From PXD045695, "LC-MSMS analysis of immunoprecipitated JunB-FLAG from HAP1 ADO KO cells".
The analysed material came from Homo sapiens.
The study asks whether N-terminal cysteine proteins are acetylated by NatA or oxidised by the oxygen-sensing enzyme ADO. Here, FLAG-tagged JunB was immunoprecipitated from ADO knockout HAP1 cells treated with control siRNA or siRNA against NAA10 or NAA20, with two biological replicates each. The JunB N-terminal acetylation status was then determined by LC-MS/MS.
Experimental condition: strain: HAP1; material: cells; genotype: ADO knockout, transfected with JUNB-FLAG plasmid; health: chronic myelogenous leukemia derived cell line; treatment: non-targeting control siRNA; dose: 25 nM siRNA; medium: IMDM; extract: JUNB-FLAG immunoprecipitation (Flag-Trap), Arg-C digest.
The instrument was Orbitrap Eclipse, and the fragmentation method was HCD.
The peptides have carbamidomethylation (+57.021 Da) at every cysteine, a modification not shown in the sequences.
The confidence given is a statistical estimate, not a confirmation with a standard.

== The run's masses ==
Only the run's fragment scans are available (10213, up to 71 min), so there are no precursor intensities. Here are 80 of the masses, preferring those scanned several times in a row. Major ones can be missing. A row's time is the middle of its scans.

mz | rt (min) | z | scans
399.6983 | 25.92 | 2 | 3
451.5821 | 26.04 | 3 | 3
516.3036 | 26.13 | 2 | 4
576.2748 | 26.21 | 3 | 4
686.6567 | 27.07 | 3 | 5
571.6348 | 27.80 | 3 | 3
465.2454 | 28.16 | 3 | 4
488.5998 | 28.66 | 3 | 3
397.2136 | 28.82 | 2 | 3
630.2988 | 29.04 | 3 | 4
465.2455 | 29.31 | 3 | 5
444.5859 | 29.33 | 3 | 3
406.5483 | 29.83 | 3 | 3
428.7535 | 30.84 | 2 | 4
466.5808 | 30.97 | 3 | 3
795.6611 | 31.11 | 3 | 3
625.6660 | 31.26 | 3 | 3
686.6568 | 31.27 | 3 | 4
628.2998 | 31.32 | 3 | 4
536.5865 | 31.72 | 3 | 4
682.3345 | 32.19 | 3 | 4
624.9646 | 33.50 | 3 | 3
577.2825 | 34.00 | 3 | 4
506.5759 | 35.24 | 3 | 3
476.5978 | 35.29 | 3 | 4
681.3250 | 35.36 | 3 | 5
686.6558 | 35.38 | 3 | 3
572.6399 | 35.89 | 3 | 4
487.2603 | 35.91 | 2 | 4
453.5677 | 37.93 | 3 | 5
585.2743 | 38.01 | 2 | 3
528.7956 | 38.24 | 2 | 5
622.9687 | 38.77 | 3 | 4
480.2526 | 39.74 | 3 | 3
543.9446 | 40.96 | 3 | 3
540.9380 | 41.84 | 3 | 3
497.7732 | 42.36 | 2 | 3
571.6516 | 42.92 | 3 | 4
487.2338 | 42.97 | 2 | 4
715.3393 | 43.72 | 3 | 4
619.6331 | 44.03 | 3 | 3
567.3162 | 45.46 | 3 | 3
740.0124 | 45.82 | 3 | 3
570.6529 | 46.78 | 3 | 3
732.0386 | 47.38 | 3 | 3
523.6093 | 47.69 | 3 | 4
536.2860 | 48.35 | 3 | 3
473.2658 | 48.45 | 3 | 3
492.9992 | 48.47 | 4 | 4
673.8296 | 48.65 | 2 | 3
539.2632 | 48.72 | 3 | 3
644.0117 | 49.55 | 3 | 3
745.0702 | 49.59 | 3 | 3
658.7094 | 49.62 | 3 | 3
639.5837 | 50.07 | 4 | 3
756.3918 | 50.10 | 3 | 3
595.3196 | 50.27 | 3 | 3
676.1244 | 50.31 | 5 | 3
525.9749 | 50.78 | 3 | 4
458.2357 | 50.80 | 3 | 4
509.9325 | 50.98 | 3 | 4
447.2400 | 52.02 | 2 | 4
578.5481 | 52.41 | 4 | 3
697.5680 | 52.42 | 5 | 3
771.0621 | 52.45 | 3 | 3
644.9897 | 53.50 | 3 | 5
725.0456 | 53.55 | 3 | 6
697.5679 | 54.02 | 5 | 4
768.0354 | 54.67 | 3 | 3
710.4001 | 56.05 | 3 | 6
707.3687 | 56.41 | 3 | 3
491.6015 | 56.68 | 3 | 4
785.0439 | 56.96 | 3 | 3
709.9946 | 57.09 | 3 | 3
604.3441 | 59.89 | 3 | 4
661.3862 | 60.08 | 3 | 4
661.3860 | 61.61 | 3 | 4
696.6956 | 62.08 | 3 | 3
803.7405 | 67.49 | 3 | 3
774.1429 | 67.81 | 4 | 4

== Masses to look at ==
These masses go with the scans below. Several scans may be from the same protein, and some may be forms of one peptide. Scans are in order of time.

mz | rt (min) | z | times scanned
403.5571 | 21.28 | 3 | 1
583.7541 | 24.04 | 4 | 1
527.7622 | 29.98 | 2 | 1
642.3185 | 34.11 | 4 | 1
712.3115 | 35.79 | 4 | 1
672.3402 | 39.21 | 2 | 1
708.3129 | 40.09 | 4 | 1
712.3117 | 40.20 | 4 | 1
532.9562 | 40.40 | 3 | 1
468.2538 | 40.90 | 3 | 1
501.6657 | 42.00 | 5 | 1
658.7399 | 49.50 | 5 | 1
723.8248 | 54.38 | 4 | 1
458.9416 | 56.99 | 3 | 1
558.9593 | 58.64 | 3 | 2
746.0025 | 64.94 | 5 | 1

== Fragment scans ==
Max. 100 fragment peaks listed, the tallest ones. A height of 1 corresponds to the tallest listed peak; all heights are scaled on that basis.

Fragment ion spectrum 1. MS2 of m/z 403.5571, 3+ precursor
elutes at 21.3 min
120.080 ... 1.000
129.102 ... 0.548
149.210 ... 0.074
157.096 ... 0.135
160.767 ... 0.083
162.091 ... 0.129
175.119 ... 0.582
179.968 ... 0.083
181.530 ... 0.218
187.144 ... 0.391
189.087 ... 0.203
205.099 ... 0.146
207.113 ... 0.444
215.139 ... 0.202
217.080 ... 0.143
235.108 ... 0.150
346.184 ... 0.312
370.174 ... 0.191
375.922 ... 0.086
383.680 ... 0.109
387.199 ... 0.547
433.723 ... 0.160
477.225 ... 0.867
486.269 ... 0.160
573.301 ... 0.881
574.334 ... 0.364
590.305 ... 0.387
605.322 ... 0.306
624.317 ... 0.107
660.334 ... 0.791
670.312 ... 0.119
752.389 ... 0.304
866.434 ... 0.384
Peaks accounted for: Imm-F (120.080), y_1 (175.119), y_3 (346.184), y_7(2+) (433.723), y_4 (477.225), y_5 (605.322), y_6 (752.389), y_7 (866.434)
Interpretation: KTLNFKMGNR 99%
Source protein: Signal recognition particle subunit SRP68 (SRP68, Q9UHB9)

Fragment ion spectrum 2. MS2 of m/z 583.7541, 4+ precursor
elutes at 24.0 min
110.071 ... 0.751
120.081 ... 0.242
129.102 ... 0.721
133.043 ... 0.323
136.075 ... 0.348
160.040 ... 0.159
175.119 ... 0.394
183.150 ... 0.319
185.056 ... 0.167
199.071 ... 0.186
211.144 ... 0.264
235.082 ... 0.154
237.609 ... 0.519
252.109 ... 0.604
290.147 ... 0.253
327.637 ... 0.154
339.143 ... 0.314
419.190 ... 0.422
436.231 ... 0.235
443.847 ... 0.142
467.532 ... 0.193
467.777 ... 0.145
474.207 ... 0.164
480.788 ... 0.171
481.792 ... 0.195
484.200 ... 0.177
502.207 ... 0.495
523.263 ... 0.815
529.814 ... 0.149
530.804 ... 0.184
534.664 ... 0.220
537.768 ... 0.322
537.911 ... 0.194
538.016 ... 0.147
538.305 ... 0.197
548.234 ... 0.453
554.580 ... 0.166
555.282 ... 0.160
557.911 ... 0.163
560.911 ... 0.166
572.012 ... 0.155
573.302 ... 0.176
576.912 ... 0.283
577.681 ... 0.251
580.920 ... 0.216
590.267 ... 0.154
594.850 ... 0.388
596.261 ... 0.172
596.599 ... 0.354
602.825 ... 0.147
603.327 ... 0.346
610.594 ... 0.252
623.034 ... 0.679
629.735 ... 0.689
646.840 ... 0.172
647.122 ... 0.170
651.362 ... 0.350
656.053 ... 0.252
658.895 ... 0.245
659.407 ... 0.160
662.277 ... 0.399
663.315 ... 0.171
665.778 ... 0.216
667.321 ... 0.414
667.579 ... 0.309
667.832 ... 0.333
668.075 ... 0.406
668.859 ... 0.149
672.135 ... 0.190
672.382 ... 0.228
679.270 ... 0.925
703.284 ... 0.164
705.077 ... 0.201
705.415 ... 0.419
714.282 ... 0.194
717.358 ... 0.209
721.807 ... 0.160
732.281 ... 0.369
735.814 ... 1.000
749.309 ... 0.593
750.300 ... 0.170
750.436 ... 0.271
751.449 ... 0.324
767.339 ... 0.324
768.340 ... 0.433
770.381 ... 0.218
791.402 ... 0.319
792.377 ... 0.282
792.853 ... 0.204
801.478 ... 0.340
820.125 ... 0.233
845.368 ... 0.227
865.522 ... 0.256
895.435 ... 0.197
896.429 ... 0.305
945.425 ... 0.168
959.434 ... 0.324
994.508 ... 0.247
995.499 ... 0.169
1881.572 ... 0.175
Peaks accounted for: Imm-H (110.071), Imm-C(cam) (133.043), y_1 (175.119), y_2 (290.147), y_3 (419.190), y_4 (548.234), b_10(2+) (629.735), y_5 (662.277), b_11(2+) (679.270), y_6-NH3 (732.281), b_12(2+) (735.814), y_6 (749.309), y_7-NH3 (845.368)
Interpretation: NCKCGQEEHDVLLSNEEDR 99%
Source protein: Testin (TES, Q9UGI8)

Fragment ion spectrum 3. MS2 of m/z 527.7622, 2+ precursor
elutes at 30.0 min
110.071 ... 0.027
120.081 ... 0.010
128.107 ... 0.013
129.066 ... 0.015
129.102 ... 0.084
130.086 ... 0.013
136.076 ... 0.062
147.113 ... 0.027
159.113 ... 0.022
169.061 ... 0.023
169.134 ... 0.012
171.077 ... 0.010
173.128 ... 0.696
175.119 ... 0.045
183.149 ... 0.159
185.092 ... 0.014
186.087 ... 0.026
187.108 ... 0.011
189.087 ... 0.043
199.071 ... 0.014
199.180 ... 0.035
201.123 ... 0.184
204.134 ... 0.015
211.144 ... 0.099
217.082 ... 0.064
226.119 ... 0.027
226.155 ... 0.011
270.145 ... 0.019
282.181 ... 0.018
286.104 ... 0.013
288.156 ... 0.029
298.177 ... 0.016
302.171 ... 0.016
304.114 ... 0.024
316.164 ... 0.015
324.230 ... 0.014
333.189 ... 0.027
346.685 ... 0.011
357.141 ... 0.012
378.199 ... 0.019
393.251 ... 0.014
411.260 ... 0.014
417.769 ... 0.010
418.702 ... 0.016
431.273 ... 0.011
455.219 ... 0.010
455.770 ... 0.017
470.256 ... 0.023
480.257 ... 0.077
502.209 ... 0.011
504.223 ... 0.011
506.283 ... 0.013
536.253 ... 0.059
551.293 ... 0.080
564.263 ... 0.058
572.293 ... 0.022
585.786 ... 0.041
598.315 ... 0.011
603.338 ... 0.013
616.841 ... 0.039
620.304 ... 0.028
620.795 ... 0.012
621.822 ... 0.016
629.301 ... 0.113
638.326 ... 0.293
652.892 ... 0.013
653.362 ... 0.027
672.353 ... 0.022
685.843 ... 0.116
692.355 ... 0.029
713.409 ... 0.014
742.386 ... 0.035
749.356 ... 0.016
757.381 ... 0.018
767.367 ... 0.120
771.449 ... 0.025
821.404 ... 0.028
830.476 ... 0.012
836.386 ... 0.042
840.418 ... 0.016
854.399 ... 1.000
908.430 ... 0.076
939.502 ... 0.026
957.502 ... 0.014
Peaks accounted for: Imm-F (120.081), a_2 (173.128), y_1 (175.119), SE-CO internal (189.087), SE-H2O internal (199.071), b_2 (201.123), SE internal (217.082), b_3-H2O (270.145), SES-H2O internal (286.104), b_3 (288.156), SES internal (304.114), y_3-NH3 (316.164), y_3 (333.189), y_8-H2O(2+) (418.702), y_4 (480.257), y_5 (551.293), y_6 (638.326), y_7-H2O (749.356), y_7 (767.367), y_8-H2O (836.386), y_8 (854.399)
Interpretation: SISESAFSAR 99%
Source protein: Glypican-4 (GPC4, O75487)

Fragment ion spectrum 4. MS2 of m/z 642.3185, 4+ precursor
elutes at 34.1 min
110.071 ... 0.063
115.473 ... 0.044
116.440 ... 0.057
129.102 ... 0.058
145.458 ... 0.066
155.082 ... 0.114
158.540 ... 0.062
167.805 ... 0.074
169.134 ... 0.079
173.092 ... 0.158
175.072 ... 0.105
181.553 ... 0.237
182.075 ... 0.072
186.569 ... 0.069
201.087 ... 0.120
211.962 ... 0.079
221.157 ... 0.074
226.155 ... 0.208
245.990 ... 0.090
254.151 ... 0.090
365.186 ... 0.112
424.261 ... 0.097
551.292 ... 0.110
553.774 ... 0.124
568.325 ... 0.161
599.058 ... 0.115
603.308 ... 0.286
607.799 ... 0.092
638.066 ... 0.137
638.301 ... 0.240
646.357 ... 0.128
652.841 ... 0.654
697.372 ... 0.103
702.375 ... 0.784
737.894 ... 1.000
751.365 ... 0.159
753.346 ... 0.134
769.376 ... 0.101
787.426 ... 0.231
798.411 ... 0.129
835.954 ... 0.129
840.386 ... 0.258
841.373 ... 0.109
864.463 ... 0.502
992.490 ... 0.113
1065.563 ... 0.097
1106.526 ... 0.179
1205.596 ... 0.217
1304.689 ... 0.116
Peaks accounted for: Imm-H (110.071), b_2 (175.072), y_4 (551.292), b_6 (603.308), parent-NH3(4+) (638.066), y_11(2+) (646.357), b_14(2+) (751.365), y_6 (753.346), y_7 (840.386)
Interpretation: SSAQTKSEGFHDILPKSSDTFRQ 90%
Source protein: MAP7 domain-containing protein 3 (MAP7D3, Q8IWC1)

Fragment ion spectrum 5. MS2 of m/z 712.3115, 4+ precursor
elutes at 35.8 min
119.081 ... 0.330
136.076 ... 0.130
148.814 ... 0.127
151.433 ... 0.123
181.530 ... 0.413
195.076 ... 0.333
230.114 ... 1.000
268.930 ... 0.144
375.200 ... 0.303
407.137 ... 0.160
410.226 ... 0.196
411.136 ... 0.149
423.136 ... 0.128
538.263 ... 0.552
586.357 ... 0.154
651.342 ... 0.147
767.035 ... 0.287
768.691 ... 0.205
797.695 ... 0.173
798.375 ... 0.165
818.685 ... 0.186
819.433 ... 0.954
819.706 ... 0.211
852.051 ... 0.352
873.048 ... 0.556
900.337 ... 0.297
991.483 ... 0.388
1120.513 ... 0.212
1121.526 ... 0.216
Peaks accounted for: Imm-Y (136.076), b_2 (230.114), y_3 (375.200), y_7(2+) (410.226), YSC internal (411.136), y_4 (538.263), y_5 (651.342), y_14(2+) (798.375), y_20(3+) (818.685), y_7 (819.433), y_21(3+) (873.048), y_9 (991.483), y_10 (1120.513), y_10 iso1 (1121.526)
Interpretation: TQYSCYCCKLSM[Oxidation]KEGDPAIYAER 90%
Source protein: Testin (TES, Q9UGI8)

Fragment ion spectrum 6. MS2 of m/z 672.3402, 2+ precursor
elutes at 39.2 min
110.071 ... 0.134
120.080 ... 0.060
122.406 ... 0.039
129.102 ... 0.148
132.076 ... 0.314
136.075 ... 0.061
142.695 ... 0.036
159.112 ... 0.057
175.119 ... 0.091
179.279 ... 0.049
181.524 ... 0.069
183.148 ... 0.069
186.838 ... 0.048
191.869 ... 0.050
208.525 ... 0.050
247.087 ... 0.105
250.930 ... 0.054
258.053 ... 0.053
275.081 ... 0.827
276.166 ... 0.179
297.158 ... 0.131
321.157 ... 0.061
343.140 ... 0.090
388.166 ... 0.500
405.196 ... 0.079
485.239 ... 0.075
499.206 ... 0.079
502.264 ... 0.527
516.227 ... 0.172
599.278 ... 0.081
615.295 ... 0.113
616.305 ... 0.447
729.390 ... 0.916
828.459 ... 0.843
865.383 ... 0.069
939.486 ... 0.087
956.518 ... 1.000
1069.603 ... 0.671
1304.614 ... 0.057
Peaks accounted for: y_1 (175.119), a_2 (247.087), b_2-NH3 (258.053), b_2 (275.081), y_2 (276.166), b_3 (388.166), y_4-NH3 (485.239), y_4 (502.264), b_4 (516.227), y_5-NH3 (599.278), b_5 (615.295), y_5 (616.305), y_6 (729.390), y_7 (828.459), y_8 (956.518), y_9 (1069.603)
Interpretation: NCLQVLNPETR 99%
Source protein: Rab9 effector protein with kelch motifs (RABEPK, Q7Z6M1)

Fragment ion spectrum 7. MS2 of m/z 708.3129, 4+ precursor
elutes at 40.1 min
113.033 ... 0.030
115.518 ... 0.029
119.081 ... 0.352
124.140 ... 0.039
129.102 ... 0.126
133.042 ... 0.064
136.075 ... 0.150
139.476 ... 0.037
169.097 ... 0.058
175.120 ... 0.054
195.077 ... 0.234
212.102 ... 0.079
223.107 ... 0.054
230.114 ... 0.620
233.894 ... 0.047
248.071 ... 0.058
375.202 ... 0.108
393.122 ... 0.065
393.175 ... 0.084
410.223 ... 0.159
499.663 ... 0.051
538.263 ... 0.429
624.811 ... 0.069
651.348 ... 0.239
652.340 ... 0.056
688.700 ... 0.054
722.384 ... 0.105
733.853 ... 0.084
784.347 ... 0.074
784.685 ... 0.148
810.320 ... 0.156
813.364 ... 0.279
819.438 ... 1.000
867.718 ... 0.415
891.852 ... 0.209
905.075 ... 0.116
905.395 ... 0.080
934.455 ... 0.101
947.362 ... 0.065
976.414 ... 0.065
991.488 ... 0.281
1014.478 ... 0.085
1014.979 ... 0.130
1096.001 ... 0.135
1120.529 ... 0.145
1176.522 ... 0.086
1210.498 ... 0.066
Against scan 5, the neutral mass is about 15.99 Da lighter. Shared peaks include scan 5's b_2, y_3, y_4, y_5, y_7, y_7(2+), y_9 and y_10. Moved by the same mass, divided by the ion's charge: scan 5's y_20(3+) to 813.364, y_21(3+) to 867.718.
Peaks accounted for: Imm-C(cam) (133.042), Imm-Y (136.075), PA internal (169.097), y_1 (175.120), b_2-H2O (212.102), b_2 (230.114), SC internal (248.071), y_3 (375.202), b_3 (393.175), y_7(2+) (410.223), y_4 (538.263), y_11(2+) (624.811), y_5 (651.348), y_6 (722.384), y_13(2+) (733.853), y_19(3+) (784.347), y_19(3+) iso1 (784.685), y_20(3+) (813.364), y_7 (819.438), y_21(3+) (867.718), y_8 (934.455), y_9 (991.488), y_17(2+) (1014.478), y_17(2+) iso1 (1014.979), y_18(2+) (1096.001), y_10 (1120.529)
Interpretation: TQYSCYCCKLSMKEGDPAIYAER 99%
Source protein: Testin (TES, Q9UGI8)

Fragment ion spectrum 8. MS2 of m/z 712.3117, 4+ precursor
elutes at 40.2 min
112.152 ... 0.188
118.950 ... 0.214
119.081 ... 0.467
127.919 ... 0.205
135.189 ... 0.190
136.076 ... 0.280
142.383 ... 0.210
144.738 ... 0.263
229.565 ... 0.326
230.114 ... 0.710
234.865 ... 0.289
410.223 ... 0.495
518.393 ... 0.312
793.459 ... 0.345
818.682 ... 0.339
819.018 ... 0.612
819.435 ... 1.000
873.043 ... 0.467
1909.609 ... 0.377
The same precursor as scan 5, but 4 min later. Recurring here: scan 5's b_2, y_7, y_7(2+), y_20(3+) and y_21(3+).
Peaks accounted for: Imm-Y (136.076), b_2 (230.114), y_7(2+) (410.223), y_20(3+) (818.682), y_20(3+) iso1 (819.018), y_7 (819.435), y_21(3+) (873.043)
Interpretation: TQYSCYCCKLSM[Oxidation]KEGDPAIYAER 60%; alternatively other 40%
Source protein: Testin (TES, Q9UGI8), if the peptide is right

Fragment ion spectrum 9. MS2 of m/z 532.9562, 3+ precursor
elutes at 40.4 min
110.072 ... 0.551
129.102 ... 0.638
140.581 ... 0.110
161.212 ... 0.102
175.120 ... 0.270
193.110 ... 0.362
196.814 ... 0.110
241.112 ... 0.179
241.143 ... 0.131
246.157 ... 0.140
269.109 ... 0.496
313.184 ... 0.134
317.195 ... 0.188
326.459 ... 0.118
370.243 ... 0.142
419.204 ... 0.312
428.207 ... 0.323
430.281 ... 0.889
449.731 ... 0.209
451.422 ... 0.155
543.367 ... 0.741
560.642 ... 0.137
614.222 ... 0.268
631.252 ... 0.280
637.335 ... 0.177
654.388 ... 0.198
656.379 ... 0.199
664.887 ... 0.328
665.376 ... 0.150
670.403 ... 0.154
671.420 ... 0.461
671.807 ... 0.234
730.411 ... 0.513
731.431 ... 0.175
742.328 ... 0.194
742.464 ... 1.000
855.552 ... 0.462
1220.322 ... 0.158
Peaks accounted for: Imm-H (110.072), y_1 (175.120), a_2 (241.112), y_2 (246.157), b_2 (269.109), y_3 (317.195), b_7-H2O(2+) (419.204), b_7(2+) (428.207), y_4 (430.281), y_5 (543.367), b_5 (614.222), y_6-NH3 (654.388), y_12-NH3(2+) (656.379), y_12(2+) (664.887), y_6 (671.420), y_13(2+) (730.411), b_6 (742.328), y_7 (742.464), y_8 (855.552)
Interpretation: HMESEKLAQILAAR 99%
Source protein: Deubiquitinase OTUD6B (OTUD6B, Q8N6M0)

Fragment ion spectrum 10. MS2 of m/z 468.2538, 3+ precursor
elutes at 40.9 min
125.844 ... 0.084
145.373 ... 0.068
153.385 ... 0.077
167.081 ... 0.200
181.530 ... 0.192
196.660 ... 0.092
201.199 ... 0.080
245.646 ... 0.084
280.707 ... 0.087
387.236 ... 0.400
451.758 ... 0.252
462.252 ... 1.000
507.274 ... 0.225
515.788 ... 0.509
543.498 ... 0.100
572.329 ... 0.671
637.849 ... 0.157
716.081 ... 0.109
Peaks accounted for: y_6(2+) (387.236), y_7(2+) (451.758), parent-H2O(3+) (462.252), y_8-NH3(2+) (507.274), y_8(2+) (515.788), y_9(2+) (572.329), y_10(2+) (637.849)
Interpretation: QMLQEIRESLR 99%
Source protein: Serine/threonine-protein kinase LATS1 (LATS1, O95835)

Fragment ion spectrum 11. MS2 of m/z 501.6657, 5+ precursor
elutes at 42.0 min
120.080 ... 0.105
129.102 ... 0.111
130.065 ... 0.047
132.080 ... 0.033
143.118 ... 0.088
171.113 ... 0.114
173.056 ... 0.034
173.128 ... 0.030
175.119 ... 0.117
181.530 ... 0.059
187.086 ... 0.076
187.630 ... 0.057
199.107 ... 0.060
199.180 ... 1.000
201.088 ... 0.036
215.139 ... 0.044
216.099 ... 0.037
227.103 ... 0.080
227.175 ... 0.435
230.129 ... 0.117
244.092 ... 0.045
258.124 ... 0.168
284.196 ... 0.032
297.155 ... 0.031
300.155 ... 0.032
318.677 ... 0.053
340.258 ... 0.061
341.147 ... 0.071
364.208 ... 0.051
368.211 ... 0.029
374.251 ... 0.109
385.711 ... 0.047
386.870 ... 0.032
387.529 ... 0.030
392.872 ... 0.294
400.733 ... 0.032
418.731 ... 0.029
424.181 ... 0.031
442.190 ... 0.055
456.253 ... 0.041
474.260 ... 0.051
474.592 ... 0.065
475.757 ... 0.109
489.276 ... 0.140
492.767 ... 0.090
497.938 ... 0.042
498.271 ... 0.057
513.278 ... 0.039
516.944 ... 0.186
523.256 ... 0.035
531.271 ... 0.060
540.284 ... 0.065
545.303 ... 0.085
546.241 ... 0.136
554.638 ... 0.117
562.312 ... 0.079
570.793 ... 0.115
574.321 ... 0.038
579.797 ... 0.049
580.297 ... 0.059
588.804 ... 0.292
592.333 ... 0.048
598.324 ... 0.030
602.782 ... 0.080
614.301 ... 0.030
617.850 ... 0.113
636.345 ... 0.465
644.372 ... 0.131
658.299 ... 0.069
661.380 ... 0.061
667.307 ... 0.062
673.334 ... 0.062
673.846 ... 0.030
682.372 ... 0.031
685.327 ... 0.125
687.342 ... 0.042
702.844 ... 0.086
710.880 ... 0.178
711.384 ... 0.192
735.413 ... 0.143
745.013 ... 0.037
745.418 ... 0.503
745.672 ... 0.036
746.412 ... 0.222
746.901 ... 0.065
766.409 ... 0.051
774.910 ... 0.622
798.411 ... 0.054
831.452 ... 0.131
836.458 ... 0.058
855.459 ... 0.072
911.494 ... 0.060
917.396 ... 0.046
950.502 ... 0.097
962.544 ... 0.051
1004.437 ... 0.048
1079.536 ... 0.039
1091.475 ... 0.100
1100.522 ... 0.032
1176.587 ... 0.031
Peaks accounted for: Imm-F (120.080), y_1 (175.119), y_3(2+) (187.630), a_2 (199.180), b_2 (227.175), GDA internal (244.092), b_3 (284.196), y_5(2+) (318.677), y_3 (374.251), b_9(2+) (456.253), y_4 (489.276), y_5 (636.345), b_8-NH3 (766.409), b_9 (911.494)
Interpretation: LIGDAAKNQVAM[Oxidation]NPTNTIFDAKR 90%
Source protein: Heat shock-related 70 kDa protein 2 (HSPA2, P54652)
Probable second peptide in the scan: LLLLGAGESGKSTIVKQMR (4+), giving b_3 (340.258), y_4 (562.312), y_5 (661.380), y_8 (962.544)

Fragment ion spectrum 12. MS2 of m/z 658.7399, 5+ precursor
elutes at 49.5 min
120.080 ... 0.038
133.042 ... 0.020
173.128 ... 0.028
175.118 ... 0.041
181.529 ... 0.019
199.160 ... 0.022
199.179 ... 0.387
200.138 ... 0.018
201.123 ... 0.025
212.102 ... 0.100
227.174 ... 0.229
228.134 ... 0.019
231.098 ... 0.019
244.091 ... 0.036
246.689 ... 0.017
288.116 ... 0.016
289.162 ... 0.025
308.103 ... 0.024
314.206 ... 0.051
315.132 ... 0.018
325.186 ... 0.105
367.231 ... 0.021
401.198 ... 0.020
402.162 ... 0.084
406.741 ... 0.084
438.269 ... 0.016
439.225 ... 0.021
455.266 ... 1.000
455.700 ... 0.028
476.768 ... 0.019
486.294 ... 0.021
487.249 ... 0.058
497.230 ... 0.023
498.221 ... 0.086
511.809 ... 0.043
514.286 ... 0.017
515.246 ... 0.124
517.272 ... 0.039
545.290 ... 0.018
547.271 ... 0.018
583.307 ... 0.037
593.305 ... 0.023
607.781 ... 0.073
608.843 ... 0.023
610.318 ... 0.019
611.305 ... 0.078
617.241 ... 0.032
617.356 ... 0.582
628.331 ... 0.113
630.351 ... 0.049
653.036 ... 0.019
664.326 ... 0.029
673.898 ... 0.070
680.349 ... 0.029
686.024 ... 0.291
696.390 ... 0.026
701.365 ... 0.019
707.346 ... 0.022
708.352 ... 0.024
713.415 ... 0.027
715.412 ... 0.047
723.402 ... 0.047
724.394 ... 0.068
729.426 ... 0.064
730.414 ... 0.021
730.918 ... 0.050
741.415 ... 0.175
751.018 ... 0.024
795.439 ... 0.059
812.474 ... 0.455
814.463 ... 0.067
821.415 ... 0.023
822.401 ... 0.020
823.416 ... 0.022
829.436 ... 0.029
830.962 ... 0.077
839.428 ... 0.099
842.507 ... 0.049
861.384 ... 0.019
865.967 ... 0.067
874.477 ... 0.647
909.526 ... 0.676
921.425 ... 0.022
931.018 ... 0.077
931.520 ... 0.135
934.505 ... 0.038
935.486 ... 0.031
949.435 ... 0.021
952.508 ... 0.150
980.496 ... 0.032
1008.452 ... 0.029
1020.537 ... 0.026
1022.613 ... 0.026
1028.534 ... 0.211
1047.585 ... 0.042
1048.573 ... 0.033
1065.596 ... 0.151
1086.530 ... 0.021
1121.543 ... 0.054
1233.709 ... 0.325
Peaks accounted for: Imm-F (120.080), Imm-C(cam) (133.042), a_2 (173.128), y_1 (175.118), b_2 (201.123), y_3 (289.162), y_5 (517.272), y_11-NH3(2+) (610.318), y_6 (630.351), y_19(3+) (686.024), y_7 (729.426), y_8 (842.507), y_19(2+) (1028.534), b_10 (1121.543)
Interpretation: LSTGREAVCFIPGEGHTLQEHQIVLVEGGR 90%
Source protein: Small ribosomal subunit protein uS12m (MRPS12, O15235)
Probable second peptide in the scan: ILSAENIPNLPPGGGLAGKR (3+), giving b_2 (227.174), b_3 (314.206), b_5 (514.286), b_6 (628.331), b_7 (741.415), y_9 (812.474), y_10 (909.526), b_9 (952.508), y_11 (1022.613), b_10 (1065.596), y_13 (1233.709)

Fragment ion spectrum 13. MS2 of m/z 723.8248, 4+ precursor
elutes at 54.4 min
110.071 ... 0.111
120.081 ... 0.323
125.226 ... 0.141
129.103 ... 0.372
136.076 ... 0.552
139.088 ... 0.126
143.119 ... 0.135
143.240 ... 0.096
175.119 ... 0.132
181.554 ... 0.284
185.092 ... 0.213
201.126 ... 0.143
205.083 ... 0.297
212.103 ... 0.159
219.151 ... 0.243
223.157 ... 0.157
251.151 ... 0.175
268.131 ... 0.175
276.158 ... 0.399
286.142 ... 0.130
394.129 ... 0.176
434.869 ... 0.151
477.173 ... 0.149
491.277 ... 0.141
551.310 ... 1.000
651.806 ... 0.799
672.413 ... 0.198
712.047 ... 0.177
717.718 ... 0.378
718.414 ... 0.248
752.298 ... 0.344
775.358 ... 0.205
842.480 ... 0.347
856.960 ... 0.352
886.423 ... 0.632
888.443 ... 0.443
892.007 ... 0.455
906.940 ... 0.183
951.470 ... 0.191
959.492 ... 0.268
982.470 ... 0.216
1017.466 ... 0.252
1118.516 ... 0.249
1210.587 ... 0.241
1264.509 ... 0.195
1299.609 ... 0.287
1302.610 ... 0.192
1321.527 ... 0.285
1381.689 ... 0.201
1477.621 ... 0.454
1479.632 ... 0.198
Peaks accounted for: Imm-H (110.071), Imm-Y (136.076), y_1 (175.119), PST-H2O internal (268.131), y_5(2+) (276.158), PST internal (286.142), b_3 (394.129), y_12(3+) (434.869), y_5 (551.310), y_12(2+) (651.806), y_8 (886.423), y_9 (1017.466), y_10 (1118.516), b_11 (1264.509), y_12 (1302.610), b_12 (1321.527), b_14 (1477.621)
Interpretation: YDDLPHYGGMDGVGIPSTMYGDPHAAR 90%
Source protein: Homeobox protein Meis1 (MEIS1, O00470)

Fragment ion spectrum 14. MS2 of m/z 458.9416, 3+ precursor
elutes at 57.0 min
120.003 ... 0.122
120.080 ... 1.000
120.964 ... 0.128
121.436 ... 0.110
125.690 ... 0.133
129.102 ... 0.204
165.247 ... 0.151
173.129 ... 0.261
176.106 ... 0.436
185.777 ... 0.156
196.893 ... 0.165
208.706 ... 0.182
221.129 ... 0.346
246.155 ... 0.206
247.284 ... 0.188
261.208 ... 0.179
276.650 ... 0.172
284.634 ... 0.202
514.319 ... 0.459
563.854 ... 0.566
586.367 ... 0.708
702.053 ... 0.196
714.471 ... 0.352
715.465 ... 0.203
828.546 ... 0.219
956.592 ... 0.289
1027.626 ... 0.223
Peaks accounted for: Imm-F (120.080), a_2 (221.129), y_2 (246.155), y_9(2+) (514.319), y_10(2+) (563.854), y_5 (586.367), y_6 (714.471), y_8 (956.592), y_9 (1027.626)
Interpretation: FTVAELKQLVAR 90%
Source protein: Splicing factor 3B subunit 2 (SF3B2, Q13435)

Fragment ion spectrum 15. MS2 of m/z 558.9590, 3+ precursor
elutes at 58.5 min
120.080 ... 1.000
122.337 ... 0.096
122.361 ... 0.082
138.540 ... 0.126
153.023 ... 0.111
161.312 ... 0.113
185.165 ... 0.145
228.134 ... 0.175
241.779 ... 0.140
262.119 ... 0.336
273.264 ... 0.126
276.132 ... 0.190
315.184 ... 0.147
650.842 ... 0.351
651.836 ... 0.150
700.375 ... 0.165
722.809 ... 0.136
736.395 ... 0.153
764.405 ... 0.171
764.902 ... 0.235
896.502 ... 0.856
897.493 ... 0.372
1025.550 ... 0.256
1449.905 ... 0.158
Peaks accounted for: Imm-F (120.080), GGI internal (228.134), b_3 (262.119), y_10(2+) (650.842), y_5 (700.375), y_13(2+) (764.405), y_13(2+) iso1 (764.902), y_7 (896.502), y_8 (1025.550)
Interpretation: FGGIFQEPVSKYFR 90%
Source protein: Very large A-kinase anchor protein (CRYBG3, Q68DQ2)

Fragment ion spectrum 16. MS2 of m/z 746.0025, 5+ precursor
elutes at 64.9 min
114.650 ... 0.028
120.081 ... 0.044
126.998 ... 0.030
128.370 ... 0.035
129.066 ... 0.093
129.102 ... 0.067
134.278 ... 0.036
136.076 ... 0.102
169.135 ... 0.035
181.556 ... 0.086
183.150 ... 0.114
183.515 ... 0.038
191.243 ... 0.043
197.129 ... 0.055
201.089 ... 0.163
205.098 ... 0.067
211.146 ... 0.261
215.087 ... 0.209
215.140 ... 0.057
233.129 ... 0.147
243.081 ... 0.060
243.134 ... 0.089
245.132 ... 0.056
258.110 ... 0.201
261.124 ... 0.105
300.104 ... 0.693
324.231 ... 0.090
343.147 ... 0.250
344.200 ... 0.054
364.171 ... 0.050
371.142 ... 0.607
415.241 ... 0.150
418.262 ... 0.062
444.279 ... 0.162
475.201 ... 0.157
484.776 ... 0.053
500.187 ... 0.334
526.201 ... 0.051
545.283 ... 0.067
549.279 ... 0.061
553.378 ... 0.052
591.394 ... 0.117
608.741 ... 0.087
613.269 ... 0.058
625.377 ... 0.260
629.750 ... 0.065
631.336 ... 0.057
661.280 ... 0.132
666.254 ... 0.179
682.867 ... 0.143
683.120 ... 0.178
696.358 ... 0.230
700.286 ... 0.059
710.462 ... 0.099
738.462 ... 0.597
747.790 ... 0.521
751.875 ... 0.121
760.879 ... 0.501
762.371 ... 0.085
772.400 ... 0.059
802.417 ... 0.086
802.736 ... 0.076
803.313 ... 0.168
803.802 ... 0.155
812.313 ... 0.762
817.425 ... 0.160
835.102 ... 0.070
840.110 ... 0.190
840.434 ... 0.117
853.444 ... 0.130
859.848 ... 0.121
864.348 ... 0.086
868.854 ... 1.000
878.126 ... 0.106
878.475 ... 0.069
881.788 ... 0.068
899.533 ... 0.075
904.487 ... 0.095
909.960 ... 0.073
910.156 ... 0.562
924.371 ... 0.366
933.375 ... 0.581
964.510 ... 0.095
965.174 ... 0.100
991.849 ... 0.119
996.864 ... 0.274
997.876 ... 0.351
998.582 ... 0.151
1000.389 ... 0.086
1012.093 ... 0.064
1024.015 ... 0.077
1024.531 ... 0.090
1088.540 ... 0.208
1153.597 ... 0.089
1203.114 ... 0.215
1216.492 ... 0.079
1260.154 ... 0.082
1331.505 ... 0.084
Peaks accounted for: Imm-F (120.081), Imm-Y (136.076), b_2 (245.132), PLI internal (324.231), b_3 (344.200), b_4 (415.241), y_7(2+) (444.279), y_13(3+) (545.283), PLITK internal (553.378), PVAPLI internal (591.394), b_6 (625.377), y_11(2+) (696.358), a_7 (710.462), b_7 (738.462), y_12-H2O(2+) (751.875), y_12(2+) (760.879), y_20(3+) (802.417), y_13(2+) (817.425), y_21(3+) (840.110), y_15(2+) (909.960), y_23(3+) (910.156), y_24(3+) (964.510), y_25(3+) (996.864), b_9 (998.582), y_17(2+) (1024.015), y_18(2+) (1088.540), y_20(2+) (1203.114)
Interpretation: FPVAPLIPYPLITKEDINAIEMEEDKRDLISR 99%
Source protein: RNA-binding protein 25 (RBM25, P49756)

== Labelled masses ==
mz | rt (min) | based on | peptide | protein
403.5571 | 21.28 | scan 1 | KTLNFKMGNR | SRP68
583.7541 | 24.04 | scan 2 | NCKCGQEEHDVLLSNEEDR | TES
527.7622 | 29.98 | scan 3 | SISESAFSAR | GPC4
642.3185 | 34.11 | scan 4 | SSAQTKSEGFHDILPKSSDTFRQ | MAP7D3
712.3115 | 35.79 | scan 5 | TQYSCYCCKLSM[Oxidation]KEGDPAIYAER | TES
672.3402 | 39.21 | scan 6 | NCLQVLNPETR | RABEPK
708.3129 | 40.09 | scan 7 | TQYSCYCCKLSMKEGDPAIYAER | TES
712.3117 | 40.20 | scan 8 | TQYSCYCCKLSM[Oxidation]KEGDPAIYAER (uncertain) | TES, if the peptide is right
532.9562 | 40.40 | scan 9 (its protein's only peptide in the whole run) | HMESEKLAQILAAR | OTUD6B (rests on one peptide)
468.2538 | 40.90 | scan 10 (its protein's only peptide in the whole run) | QMLQEIRESLR | LATS1 (rests on one peptide)
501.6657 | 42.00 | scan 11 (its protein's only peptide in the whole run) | LIGDAAKNQVAM[Oxidation]NPTNTIFDAKR | HSPA2 (rests on one peptide)
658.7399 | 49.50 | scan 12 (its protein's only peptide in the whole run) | LSTGREAVCFIPGEGHTLQEHQIVLVEGGR | MRPS12 (rests on one peptide)
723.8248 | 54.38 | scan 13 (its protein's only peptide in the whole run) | YDDLPHYGGMDGVGIPSTMYGDPHAAR | MEIS1 (rests on one peptide)
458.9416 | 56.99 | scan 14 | FTVAELKQLVAR | SF3B2
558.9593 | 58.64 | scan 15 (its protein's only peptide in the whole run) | FGGIFQEPVSKYFR | CRYBG3 (rests on one peptide)
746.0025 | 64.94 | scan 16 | FPVAPLIPYPLITKEDINAIEMEEDKRDLISR | RBM25

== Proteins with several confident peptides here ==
- Scans 2, 5 and 7: 2 peptides of Testin (TES, Q9UGI8). These scans cover residues 43-61 and 232-254 of its 421 residues. Scan 8 may belong here too.